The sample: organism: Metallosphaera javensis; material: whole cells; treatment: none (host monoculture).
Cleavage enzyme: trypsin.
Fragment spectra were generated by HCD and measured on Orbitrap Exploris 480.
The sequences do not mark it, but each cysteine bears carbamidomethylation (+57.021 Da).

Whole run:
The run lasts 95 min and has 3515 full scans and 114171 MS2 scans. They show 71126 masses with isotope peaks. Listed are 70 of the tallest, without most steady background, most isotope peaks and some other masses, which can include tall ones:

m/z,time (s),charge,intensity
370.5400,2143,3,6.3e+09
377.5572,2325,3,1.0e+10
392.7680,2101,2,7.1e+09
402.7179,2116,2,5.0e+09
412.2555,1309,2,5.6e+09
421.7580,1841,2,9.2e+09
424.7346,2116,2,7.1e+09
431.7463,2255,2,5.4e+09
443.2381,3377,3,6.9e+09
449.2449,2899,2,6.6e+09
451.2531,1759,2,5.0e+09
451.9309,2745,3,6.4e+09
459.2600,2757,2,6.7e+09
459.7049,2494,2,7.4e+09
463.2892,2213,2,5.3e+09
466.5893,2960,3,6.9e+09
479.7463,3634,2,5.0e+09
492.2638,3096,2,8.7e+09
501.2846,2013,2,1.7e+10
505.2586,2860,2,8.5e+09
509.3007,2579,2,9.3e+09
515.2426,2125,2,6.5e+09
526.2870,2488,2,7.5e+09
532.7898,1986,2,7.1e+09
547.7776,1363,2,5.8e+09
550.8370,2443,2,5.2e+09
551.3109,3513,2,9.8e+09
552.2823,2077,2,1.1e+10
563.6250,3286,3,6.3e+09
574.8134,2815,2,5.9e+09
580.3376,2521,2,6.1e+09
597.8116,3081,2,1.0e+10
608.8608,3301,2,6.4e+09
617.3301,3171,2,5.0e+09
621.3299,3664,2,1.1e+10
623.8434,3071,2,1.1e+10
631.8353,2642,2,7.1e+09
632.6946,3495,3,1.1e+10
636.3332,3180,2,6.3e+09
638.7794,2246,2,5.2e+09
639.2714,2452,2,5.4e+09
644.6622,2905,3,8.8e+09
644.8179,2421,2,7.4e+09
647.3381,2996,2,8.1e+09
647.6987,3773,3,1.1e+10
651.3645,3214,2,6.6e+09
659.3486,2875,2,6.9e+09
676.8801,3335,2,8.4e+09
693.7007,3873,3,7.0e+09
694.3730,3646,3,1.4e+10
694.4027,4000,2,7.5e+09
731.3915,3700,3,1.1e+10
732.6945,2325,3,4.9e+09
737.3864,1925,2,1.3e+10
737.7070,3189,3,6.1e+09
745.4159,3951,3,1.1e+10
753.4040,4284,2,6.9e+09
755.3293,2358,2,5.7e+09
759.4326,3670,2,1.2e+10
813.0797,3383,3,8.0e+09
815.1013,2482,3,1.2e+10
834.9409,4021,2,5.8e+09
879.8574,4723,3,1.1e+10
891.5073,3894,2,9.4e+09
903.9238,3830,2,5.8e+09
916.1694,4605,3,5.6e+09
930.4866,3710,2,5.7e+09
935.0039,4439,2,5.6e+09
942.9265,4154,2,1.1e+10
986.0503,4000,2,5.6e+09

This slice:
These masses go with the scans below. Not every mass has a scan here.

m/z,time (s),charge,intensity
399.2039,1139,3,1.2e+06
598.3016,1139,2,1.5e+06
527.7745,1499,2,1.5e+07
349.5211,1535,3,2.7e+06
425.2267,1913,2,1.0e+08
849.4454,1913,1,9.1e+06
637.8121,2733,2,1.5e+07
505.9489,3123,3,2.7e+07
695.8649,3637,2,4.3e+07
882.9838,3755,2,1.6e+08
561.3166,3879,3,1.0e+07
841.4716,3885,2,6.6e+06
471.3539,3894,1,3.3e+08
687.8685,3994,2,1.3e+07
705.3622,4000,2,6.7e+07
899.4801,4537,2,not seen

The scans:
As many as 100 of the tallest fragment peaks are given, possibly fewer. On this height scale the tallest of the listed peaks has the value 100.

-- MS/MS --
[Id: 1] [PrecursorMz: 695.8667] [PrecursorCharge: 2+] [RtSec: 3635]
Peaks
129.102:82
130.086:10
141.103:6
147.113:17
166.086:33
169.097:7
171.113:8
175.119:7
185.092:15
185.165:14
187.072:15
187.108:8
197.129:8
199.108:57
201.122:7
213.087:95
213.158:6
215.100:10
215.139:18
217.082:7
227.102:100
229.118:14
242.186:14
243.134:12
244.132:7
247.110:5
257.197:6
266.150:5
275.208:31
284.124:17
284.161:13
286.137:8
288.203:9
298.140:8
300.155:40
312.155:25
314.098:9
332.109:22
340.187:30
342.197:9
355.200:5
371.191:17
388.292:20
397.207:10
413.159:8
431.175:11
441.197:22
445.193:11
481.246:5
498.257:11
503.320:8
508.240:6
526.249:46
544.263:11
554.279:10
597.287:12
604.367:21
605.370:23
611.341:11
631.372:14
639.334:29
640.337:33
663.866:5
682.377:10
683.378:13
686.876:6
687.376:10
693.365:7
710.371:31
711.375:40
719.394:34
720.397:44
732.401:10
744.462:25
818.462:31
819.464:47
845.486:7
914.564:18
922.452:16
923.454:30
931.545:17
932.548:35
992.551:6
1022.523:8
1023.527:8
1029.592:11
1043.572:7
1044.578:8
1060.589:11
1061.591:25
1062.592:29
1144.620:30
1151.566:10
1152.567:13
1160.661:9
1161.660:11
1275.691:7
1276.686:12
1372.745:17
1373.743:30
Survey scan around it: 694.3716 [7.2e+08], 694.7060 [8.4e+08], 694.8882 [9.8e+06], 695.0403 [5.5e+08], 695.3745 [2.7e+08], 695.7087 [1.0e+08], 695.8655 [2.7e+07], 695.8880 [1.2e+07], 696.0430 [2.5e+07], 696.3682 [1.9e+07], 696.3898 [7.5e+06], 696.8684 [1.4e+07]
Likeliest peptide: VM[Oxidation]DDGILTLEIR (probable, 90%)
Peak identities: 175.119 [y1], 247.110 [b2], 288.203 [y2], 298.140 [b3-CH4SO], 631.372 [y5], 663.866 [precursor-CH4SO^2], 744.462 [y6], 914.564 [y8], 1029.592 [y9], 1144.620 [y10]

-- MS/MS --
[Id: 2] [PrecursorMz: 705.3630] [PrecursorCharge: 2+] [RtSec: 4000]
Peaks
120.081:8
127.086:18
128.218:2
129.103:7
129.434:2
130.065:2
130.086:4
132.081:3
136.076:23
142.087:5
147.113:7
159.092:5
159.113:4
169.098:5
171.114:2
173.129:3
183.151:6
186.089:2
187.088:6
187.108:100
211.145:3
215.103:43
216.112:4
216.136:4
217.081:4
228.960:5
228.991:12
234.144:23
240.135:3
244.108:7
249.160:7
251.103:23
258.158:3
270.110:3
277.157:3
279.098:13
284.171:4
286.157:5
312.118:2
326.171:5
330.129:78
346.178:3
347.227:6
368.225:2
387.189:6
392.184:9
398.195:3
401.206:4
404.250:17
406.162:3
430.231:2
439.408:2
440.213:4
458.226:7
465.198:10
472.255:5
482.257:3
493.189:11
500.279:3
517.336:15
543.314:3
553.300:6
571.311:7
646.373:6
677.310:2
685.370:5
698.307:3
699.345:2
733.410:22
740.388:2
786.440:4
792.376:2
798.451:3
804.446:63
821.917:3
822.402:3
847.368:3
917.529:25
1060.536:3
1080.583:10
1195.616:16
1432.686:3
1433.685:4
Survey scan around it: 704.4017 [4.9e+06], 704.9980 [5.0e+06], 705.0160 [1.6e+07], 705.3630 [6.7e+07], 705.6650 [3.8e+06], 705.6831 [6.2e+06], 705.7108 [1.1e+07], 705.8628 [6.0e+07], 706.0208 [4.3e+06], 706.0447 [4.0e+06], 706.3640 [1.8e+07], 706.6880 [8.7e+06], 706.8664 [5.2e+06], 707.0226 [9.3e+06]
Likeliest peptide: DVDYIASELGISK (secure, 99%)
Peak identities: 129.103 [y1-H2O], 130.086 [y1-NH3], 136.076 [Imm-Y], 147.113 [y1], 171.114 [internal-LG], 187.108 [a2], 215.103 [b2], 216.136 [y2-H2O], 217.081 [internal-SE], 234.144 [y2], 251.103 [internal-DY-CO], 279.098 [internal-DY], 312.118 [b3-H2O], 330.129 [b3], 347.227 [y3], 387.189 [internal-SELG], 392.184 [internal-DYI], 401.206 [internal-IASE], 404.250 [y4], 465.198 [a4], 493.189 [b4], 517.336 [y5], 646.373 [y6], 677.310 [b6], 733.410 [y7], 786.440 [y8-H2O], 804.446 [y8], 917.529 [y9], 1080.583 [y10], 1195.616 [y11]

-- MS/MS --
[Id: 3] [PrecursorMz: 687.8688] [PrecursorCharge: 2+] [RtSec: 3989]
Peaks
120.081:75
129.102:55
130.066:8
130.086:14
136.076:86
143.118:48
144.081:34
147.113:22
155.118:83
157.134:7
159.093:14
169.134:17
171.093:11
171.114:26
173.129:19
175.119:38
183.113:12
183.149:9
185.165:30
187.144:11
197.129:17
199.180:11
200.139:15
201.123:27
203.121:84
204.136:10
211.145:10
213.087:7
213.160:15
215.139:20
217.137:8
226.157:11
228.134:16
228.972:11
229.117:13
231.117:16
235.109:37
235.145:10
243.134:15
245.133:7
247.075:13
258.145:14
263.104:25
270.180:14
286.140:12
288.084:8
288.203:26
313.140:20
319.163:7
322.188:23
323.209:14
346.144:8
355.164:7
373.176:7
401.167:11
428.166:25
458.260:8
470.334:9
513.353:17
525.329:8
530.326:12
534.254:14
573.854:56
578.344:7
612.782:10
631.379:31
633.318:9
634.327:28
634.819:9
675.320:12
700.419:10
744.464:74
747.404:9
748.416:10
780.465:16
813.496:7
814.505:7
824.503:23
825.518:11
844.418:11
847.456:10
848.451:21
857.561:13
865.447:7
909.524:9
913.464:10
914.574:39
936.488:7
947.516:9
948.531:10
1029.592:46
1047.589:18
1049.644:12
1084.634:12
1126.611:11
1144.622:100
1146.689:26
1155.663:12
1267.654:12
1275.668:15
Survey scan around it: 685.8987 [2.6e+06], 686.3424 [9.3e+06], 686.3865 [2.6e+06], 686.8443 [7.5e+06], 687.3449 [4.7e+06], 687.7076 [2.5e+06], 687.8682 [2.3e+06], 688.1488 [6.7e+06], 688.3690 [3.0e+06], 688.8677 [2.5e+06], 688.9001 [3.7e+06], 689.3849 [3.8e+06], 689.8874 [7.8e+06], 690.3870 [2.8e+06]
Relative to scan 1, this peptide measures about 16.00 Da lighter. Shared peaks include scan 1's y1, y2, y5, y6, y8, y9 and y10. Moved by the same mass: scan 1's b2 to 231.117.
Likeliest peptide: VMDDGILTLEIR (secure, 99%)
Peak identities: 175.119 [y1], 203.121 [a2], 231.117 [b2], 286.140 [internal-DGI], 288.084 [internal-DDG], 288.203 [y2], 346.144 [b3], 401.167 [internal-DDGI], 530.326 [y4], 631.379 [y5], 744.464 [y6], 914.574 [y8], 1029.592 [y9], 1126.611 [y10-H2O], 1144.622 [y10], 1275.668 [y11]

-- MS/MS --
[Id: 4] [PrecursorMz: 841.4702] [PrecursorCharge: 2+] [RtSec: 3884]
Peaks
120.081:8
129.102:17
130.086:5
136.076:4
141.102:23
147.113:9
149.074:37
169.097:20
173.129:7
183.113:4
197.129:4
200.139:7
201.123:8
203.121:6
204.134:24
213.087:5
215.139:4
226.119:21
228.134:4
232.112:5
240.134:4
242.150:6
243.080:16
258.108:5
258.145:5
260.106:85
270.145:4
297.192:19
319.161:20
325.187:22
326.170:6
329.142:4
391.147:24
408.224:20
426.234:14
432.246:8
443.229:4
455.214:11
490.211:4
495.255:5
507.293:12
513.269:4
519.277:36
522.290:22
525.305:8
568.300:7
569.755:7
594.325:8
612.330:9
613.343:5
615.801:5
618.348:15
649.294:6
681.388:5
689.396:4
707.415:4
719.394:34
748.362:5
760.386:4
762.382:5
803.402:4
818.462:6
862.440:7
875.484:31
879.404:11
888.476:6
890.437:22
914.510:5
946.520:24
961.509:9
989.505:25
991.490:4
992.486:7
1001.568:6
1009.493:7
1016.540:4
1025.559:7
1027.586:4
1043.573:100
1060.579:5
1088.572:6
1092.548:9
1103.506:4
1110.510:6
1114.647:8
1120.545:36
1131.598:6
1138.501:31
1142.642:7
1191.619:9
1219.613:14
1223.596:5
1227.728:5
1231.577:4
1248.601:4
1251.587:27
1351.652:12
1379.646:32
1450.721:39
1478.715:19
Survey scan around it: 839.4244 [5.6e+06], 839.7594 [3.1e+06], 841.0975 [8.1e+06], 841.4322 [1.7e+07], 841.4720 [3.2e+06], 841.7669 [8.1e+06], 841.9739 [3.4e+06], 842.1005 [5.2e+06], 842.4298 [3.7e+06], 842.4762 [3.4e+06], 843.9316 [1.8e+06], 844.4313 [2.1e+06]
Likeliest peptide: DPLEILLKEENLQK (probable, 85%)
Peak identities: 129.102 [y1-H2O], 130.086 [y1-NH3], 147.113 [y1], 213.087 [b2], 258.145 [y2-NH3], 326.170 [b3], 455.214 [b4], 568.300 [b5], 681.388 [b6], 760.386 [y6], 888.476 [y7], 1001.568 [y8], 1114.647 [y9], 1227.728 [y10]

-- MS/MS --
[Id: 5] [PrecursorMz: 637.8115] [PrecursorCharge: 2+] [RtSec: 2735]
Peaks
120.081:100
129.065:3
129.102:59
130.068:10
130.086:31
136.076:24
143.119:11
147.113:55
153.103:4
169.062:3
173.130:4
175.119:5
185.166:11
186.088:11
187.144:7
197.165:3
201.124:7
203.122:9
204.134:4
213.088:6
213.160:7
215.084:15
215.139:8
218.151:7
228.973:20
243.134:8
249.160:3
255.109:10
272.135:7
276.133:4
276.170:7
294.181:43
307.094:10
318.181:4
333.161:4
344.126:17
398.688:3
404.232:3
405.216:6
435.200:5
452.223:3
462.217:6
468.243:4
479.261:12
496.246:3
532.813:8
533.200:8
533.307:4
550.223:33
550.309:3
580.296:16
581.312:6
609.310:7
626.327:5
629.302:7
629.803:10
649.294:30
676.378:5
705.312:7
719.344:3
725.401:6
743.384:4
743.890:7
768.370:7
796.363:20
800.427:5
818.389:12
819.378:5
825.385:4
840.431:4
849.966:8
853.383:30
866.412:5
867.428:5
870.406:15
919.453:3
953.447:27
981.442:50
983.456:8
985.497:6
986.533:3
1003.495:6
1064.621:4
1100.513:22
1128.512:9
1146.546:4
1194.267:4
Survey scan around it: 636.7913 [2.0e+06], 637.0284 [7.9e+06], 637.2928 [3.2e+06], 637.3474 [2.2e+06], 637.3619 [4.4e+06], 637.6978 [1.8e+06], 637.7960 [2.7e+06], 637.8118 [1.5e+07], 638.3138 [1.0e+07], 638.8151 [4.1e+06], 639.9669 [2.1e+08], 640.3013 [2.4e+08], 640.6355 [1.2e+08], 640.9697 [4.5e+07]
Likeliest peptide: DRYDVFGQFK (secure, 99%)
Peak identities: 120.081 [Imm-F], 129.102 [y1-H2O], 130.086 [y1-NH3], 136.076 [Imm-Y], 147.113 [y1], 186.088 [internal-GQ], 255.109 [b2-NH3], 272.135 [b2], 276.133 [internal-QF], 276.170 [y2-H2O], 294.181 [y2], 398.688 [b6^2], 404.232 [y3-H2O], 405.216 [y3-NH3], 435.200 [b3], 479.261 [y4], 533.200 [b4-NH3], 550.223 [b4], 580.296 [y9^2], 609.310 [y5-NH3], 626.327 [y5], 629.302 [precursor-NH3^2], 629.803 [precursor-NH3^2 isotope], 649.294 [b5], 725.401 [y6], 768.370 [a6], 796.363 [b6], 825.385 [a7], 840.431 [y7], 853.383 [b7], 953.447 [a8], 981.442 [b8], 1003.495 [y8], 1100.513 [a9], 1128.512 [b9]

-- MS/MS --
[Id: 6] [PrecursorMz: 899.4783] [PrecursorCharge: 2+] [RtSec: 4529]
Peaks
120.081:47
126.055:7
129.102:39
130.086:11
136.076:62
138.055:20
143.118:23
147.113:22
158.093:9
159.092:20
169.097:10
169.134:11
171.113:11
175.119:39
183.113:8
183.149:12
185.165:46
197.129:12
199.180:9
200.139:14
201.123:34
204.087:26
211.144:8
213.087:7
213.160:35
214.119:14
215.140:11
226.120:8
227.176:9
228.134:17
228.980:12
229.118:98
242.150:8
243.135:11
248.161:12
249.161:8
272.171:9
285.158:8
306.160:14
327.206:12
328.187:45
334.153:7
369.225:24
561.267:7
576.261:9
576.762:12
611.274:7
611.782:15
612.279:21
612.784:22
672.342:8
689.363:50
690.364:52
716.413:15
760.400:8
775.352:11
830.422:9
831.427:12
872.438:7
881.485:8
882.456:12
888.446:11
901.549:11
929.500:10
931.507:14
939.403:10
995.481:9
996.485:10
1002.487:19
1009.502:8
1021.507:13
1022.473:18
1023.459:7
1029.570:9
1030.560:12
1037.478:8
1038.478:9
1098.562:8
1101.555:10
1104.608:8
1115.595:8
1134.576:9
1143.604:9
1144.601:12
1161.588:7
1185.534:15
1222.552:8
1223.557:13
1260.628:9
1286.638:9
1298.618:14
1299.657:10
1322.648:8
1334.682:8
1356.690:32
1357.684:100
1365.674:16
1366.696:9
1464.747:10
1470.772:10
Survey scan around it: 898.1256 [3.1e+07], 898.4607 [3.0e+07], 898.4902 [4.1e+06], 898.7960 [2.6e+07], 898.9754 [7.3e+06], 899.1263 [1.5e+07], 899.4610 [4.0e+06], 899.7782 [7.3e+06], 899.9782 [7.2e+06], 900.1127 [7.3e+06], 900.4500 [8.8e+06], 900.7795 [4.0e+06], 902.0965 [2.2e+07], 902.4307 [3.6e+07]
Likeliest peptide: VEVLPDDVVDSFIPPR at M+1 (secure, 99%)
Peak identities: 120.081 [Imm-F], 158.093 [y1-NH3], 175.119 [y1], 201.123 [a2], 229.118 [b2], 272.171 [y2], 328.187 [b3], 369.225 [y3], 716.413 [y6], 831.427 [y7], 1029.570 [y9], 1144.601 [y10], 1356.690 [y12], 1357.684 [y12 isotope]

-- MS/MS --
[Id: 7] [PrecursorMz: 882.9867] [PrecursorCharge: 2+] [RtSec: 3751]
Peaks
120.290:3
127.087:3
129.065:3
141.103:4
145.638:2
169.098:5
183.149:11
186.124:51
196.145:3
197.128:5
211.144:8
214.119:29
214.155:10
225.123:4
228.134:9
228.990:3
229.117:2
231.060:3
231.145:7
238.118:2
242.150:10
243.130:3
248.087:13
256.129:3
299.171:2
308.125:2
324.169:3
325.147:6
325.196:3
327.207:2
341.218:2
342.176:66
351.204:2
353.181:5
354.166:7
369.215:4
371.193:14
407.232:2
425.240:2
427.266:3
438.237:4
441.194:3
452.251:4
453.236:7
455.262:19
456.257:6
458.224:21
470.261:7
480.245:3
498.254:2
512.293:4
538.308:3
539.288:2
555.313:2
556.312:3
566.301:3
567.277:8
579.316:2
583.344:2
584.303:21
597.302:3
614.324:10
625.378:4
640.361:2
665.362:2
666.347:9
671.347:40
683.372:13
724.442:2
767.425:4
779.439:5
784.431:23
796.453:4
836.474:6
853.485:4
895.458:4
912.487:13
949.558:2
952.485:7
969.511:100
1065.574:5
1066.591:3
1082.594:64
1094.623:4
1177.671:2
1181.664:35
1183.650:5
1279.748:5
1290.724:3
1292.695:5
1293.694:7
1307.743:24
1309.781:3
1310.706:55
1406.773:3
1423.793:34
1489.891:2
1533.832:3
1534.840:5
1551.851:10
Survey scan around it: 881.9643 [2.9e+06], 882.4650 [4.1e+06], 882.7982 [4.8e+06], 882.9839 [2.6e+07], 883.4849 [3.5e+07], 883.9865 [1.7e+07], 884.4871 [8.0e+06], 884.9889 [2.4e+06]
Likeliest peptide: NVQIEVLGQIGRPIND (secure, 99%)
Peak identities: 183.149 [internal-PI-CO], 186.124 [a2], 211.144 [internal-PI], 214.119 [b2], 214.155 [internal-QI-CO], 228.134 [internal-VQ], 229.117 [internal-EV], 231.060 [y2-NH3], 242.150 [internal-QI], 248.087 [y2], 299.171 [internal-LGQ], 324.169 [b3-H2O], 325.147 [b3-NH3], 341.218 [internal-VQI], 342.176 [b3], 353.181 [internal-QIE-H2O], 371.193 [internal-QIE], 427.266 [a4], 438.237 [b4-NH3], 441.194 [y4-NH3], 455.262 [b4], 458.224 [y4], 470.261 [internal-VQIE], 556.312 [a5], 567.277 [b5-NH3], 584.303 [b5], 597.302 [y5-NH3], 614.324 [y5], 665.362 [b6-H2O], 666.347 [b6-NH3], 671.347 [y6], 683.372 [b6], 767.425 [y14-H2O^2], 784.431 [y7], 796.453 [b7], 853.485 [b8], 895.458 [y8-NH3], 912.487 [y8], 952.485 [y9-NH3], 969.511 [y9], 1065.574 [y10-NH3], 1082.594 [y10], 1094.623 [b10], 1181.664 [y11], 1279.748 [a12], 1290.724 [b12-NH3], 1292.695 [y12-H2O], 1293.694 [y12-H2O isotope], 1307.743 [b12], 1310.706 [y12], 1406.773 [y13-NH3], 1423.793 [y13], 1533.832 [y14-H2O], 1534.840 [y14-H2O isotope], 1551.851 [y14]

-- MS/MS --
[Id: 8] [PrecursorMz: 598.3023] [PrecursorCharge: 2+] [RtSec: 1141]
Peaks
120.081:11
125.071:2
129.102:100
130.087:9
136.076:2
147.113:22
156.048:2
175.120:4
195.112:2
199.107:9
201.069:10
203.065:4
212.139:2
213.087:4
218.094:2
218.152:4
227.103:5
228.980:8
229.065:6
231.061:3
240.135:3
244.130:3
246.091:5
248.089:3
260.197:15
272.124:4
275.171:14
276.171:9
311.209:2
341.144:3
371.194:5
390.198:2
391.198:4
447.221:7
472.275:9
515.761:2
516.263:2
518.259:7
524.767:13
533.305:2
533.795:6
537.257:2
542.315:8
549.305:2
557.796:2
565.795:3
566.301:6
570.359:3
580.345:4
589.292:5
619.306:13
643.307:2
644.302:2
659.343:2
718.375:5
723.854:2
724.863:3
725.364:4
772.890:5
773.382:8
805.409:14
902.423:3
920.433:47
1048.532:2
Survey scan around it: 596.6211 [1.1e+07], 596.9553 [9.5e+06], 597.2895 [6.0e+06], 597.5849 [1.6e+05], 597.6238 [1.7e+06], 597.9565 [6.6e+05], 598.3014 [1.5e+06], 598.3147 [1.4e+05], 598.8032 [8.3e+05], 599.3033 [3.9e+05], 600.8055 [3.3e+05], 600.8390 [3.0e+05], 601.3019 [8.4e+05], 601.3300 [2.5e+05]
Likeliest peptide: FKDSVTAGDGAK (secure, 99%)
Peak identities: 120.081 [Imm-F], 129.102 [y1-H2O], 130.087 [y1-NH3], 147.113 [y1], 203.065 [internal-DS], 218.152 [y2], 244.130 [internal-KD], 275.171 [y3], 276.171 [b2], 390.198 [y4], 391.198 [b3], 447.221 [y5], 515.761 [y11-H2O^2], 518.259 [y6], 524.767 [y11^2], 589.292 [precursor-H2O^2], 619.306 [y7], 718.375 [y8], 805.409 [y9], 902.423 [y10-H2O], 920.433 [y10], 1048.532 [y11]

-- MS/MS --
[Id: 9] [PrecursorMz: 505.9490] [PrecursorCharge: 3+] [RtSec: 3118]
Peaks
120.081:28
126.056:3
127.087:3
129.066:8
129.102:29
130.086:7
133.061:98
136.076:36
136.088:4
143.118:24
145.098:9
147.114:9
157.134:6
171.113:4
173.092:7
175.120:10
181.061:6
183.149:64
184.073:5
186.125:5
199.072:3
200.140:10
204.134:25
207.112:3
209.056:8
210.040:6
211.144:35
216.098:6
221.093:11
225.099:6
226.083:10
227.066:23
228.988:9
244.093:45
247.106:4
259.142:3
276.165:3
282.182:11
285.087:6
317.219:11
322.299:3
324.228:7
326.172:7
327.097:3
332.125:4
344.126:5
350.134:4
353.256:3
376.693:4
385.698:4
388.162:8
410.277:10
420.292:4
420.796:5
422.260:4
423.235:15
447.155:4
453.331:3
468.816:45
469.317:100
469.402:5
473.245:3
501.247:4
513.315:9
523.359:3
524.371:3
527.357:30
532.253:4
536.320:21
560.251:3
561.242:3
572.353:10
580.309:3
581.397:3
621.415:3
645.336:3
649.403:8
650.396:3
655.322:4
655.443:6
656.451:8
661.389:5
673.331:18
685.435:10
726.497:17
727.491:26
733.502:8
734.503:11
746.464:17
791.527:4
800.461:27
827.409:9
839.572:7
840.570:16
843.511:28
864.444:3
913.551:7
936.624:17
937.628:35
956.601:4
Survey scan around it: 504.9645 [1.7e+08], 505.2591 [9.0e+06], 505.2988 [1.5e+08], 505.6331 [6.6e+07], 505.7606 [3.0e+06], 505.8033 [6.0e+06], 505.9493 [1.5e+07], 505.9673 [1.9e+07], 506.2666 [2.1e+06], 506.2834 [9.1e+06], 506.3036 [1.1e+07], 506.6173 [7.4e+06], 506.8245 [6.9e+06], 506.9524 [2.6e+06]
Likeliest peptide: ATYSHLPPLLFTR (secure, 99%)
Peak identities: 120.081 [Imm-F], 136.076 [Imm-Y], 145.098 [a2], 173.092 [b2], 175.120 [y1], 259.142 [y2-NH3], 276.165 [y2], 376.693 [b7-H2O^2], 385.698 [b7^2], 422.260 [y7^2], 423.235 [y3], 532.253 [a5], 536.320 [y4], 560.251 [b5], 645.336 [a6], 649.403 [y5], 655.322 [b6-H2O], 673.331 [b6], 746.464 [y6], 843.511 [y7], 956.601 [y8]
Probable co-eluting peptide: DQYGIPLAKPIIGK, 3+, precursor 504.96. Ions: 147.114 [y1], 204.134 [y2], 244.093 [b2], 317.219 [y3], 527.357 [y5], 839.572 [y8], 936.624 [y9]

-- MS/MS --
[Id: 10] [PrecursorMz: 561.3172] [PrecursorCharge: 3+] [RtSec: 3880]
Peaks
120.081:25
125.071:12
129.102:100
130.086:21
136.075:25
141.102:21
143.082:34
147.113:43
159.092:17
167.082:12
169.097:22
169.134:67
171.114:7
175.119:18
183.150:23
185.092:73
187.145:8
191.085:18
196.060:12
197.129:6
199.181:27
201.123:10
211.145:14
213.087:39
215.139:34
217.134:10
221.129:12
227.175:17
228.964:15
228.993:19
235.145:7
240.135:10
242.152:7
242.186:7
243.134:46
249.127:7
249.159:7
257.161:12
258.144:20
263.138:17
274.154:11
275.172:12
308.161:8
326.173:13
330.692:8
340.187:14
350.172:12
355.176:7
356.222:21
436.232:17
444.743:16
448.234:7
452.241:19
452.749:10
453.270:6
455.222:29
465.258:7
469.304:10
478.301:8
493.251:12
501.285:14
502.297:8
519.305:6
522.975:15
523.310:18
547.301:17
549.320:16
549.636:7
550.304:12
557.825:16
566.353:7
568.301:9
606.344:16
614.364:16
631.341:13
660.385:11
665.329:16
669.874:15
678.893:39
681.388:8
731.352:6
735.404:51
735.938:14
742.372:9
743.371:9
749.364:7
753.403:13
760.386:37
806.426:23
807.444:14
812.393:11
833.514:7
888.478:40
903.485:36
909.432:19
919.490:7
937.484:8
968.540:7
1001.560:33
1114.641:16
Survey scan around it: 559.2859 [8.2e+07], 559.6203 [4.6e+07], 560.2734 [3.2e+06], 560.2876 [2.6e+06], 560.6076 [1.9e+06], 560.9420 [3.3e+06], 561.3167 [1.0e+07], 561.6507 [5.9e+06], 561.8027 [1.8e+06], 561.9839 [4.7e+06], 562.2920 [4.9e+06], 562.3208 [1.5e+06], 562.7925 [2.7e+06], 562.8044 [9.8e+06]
Same neutral mass as scan 4, at another charge and at about the same time. Shared peaks include scan 4's b4, b5, b6, y1, y6, y7, y8 and y9.
Likeliest peptide: DPLEILLKEENLQK (secure, 99%)
Peak identities: 129.102 [y1-H2O], 130.086 [y1-NH3], 147.113 [y1], 185.092 [a2], 213.087 [b2], 257.161 [y2-H2O], 258.144 [y2-NH3], 275.172 [y2], 308.161 [b3-H2O], 326.173 [b3], 340.187 [internal-PLE], 436.232 [y7-NH3^2], 444.743 [y7^2], 453.270 [b8-NH3^2], 455.222 [b4], 469.304 [internal-LEIL], 501.285 [y8^2], 502.297 [y4], 522.975 [y13^3], 523.310 [y13^3 isotope], 549.320 [y9-NH3^2], 557.825 [y9^2], 566.353 [internal-PLEIL], 568.301 [b5], 614.364 [y10^2], 631.341 [y5], 669.874 [y11-H2O^2], 678.893 [y11^2], 681.388 [b6], 742.372 [y6-H2O], 743.371 [y6-NH3], 760.386 [y6], 888.478 [y7], 1001.560 [y8], 1114.641 [y9]

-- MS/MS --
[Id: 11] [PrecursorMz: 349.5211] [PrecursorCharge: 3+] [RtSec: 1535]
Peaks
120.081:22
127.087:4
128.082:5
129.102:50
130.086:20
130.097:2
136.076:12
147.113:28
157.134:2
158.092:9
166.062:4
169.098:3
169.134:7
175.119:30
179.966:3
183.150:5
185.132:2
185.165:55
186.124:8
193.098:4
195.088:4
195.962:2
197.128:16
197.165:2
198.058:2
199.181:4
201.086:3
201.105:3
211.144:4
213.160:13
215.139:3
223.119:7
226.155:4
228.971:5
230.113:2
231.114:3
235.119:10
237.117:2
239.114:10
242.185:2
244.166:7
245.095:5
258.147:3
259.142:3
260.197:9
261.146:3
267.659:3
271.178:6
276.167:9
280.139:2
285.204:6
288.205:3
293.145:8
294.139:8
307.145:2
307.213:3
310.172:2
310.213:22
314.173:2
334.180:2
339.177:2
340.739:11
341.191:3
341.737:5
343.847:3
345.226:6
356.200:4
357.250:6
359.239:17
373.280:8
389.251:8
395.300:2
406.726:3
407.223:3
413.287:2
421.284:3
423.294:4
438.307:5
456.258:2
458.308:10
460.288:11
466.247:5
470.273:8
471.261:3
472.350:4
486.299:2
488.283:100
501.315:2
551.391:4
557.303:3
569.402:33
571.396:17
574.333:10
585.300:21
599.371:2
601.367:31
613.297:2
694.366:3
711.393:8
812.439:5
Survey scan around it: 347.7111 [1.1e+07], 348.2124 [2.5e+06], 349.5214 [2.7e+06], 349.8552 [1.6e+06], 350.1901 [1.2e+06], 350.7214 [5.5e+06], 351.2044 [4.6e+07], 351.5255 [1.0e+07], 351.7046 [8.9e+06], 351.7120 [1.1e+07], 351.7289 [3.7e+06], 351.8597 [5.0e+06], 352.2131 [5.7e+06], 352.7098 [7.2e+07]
Likeliest peptide: PHTHNALTR (secure, 99%)
Peak identities: 158.092 [y1-NH3], 175.119 [y1], 186.124 [y3-H2O^2], 235.119 [b2], 237.117 [b4^2], 259.142 [y2-NH3], 276.167 [y2], 294.139 [b5^2], 343.847 [precursor-NH3^3], 356.200 [y6^2], 389.251 [y3], 406.726 [y7^2], 460.288 [y4], 466.247 [y8-H2O^2], 557.303 [y5-NH3], 574.333 [y5], 694.366 [y6-NH3], 711.393 [y6], 812.439 [y7]

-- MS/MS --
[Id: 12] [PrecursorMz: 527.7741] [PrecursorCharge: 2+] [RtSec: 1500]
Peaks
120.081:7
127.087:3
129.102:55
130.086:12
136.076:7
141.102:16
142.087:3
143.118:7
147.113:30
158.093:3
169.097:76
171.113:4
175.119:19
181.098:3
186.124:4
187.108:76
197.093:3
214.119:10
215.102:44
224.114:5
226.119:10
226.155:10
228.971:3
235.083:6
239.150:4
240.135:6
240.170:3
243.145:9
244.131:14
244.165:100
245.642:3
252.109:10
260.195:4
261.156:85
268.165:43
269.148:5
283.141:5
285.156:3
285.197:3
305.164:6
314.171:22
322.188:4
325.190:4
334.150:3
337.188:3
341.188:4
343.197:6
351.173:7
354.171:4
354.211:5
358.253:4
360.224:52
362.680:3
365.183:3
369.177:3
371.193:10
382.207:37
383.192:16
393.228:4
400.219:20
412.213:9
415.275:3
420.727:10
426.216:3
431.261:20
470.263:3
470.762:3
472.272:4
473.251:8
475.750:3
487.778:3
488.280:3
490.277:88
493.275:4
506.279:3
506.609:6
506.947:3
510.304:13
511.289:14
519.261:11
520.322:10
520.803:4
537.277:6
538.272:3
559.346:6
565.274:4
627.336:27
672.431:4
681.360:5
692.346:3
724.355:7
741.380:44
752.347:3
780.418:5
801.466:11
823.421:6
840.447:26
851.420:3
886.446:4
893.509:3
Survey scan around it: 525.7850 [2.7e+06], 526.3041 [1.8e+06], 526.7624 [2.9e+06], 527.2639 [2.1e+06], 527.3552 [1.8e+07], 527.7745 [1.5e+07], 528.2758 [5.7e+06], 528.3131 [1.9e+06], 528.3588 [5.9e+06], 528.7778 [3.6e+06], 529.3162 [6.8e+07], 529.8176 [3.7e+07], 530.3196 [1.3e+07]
Likeliest peptide: DVVNHPAFR (secure, 99%)
Peak identities: 120.081 [Imm-F], 158.093 [y1-NH3], 175.119 [y1], 187.108 [a2], 197.093 [b2-H2O], 215.102 [b2], 245.642 [y4^2], 283.141 [b5^2], 305.164 [y2-NH3], 314.171 [b3], 322.188 [y2], 362.680 [y6-NH3^2], 371.193 [y6^2], 393.228 [y3], 412.213 [y7-NH3^2], 420.727 [y7^2], 470.263 [y8^2], 470.762 [y8^2 isotope], 473.251 [y4-NH3], 490.277 [y4], 519.261 [precursor-NH3^2], 537.277 [a5], 565.274 [b5], 627.336 [y5], 724.355 [y6-NH3], 741.380 [y6], 823.421 [y7-NH3], 840.447 [y7]

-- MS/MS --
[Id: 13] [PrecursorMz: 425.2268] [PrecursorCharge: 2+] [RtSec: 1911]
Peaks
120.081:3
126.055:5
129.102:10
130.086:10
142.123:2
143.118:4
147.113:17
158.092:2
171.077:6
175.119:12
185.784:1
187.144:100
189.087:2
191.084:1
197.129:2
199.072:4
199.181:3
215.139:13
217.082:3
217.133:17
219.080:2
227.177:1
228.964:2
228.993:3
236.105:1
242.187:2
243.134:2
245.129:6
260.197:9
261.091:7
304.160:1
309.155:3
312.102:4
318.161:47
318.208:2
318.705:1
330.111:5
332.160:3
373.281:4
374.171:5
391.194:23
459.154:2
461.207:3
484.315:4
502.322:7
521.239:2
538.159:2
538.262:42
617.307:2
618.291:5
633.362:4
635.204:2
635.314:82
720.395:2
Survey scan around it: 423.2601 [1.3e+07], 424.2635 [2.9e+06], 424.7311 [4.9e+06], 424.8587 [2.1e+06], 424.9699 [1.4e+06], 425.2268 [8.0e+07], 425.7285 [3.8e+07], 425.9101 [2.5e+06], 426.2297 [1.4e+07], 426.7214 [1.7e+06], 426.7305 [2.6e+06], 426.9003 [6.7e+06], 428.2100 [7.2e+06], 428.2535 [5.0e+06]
Likeliest peptide: TLPFSER (probable, 85%)
Peak identities: 120.081 [Imm-F], 158.092 [y1-NH3], 175.119 [y1], 187.144 [a2], 189.087 [internal-SE-CO], 197.129 [b2-H2O], 199.072 [internal-SE-H2O], 215.139 [b2], 217.082 [internal-SE], 217.133 [internal-PF-CO], 245.129 [internal-PF], 304.160 [y2], 309.155 [y5-H2O^2], 318.161 [y5^2], 332.160 [internal-PFS], 374.171 [y3-NH3], 391.194 [y3], 521.239 [y4-NH3], 538.262 [y4], 617.307 [y5-H2O], 618.291 [y5-NH3], 635.314 [y5]

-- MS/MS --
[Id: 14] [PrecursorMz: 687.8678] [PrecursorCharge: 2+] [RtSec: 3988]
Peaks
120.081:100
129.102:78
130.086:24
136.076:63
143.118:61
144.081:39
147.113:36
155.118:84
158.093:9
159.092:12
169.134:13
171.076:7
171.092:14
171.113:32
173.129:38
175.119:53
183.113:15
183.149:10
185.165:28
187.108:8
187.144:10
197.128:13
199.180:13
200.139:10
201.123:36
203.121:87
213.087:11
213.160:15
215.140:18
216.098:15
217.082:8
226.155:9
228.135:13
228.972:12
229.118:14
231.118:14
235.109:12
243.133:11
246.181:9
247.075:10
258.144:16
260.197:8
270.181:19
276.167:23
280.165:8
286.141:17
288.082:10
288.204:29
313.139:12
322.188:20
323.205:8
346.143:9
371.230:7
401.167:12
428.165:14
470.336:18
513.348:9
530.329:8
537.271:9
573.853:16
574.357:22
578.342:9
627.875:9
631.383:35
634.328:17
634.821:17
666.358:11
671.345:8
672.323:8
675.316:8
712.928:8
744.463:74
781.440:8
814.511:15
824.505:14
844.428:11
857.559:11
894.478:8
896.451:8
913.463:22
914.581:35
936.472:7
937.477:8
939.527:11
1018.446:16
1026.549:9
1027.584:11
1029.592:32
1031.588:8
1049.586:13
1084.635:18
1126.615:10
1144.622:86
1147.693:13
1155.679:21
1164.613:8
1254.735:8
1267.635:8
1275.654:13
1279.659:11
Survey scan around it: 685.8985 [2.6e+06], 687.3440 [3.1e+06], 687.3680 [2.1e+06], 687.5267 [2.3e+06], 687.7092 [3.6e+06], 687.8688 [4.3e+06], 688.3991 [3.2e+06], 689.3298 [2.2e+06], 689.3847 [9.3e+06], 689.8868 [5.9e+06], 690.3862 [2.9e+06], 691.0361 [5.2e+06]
The same precursor as scan 3 and at about the same time. Shared peaks include scan 3's y2, y4, y5, y6, y8, y9, y10 and y11.
Likeliest peptide: VMDDGILTLEIR (secure, 99%)
Peak identities: 158.093 [y1-NH3], 175.119 [y1], 203.121 [a2], 231.118 [b2], 286.141 [internal-DGI], 288.082 [internal-DDG], 288.204 [y2], 346.143 [b3], 401.167 [internal-DDGI], 530.329 [y4], 631.383 [y5], 744.463 [y6], 857.559 [y7], 914.581 [y8], 1029.592 [y9], 1126.615 [y10-H2O], 1144.622 [y10], 1275.654 [y11]

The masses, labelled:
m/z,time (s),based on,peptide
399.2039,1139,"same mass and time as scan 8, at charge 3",FKDSVTAGDGAK
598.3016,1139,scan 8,FKDSVTAGDGAK
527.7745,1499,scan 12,DVVNHPAFR
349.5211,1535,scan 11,PHTHNALTR
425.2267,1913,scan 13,TLPFSER
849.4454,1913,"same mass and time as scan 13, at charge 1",TLPFSER
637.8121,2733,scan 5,DRYDVFGQFK
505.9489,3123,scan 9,ATYSHLPPLLFTR
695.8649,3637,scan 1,VM[Oxidation]DDGILTLEIR
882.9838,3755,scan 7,NVQIEVLGQIGRPIND
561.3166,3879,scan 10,DPLEILLKEENLQK
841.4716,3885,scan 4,DPLEILLKEENLQK
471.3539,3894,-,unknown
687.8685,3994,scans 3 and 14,VMDDGILTLEIR
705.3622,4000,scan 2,DVDYIASELGISK
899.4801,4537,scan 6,VEVLPDDVVDSFIPPR at M+1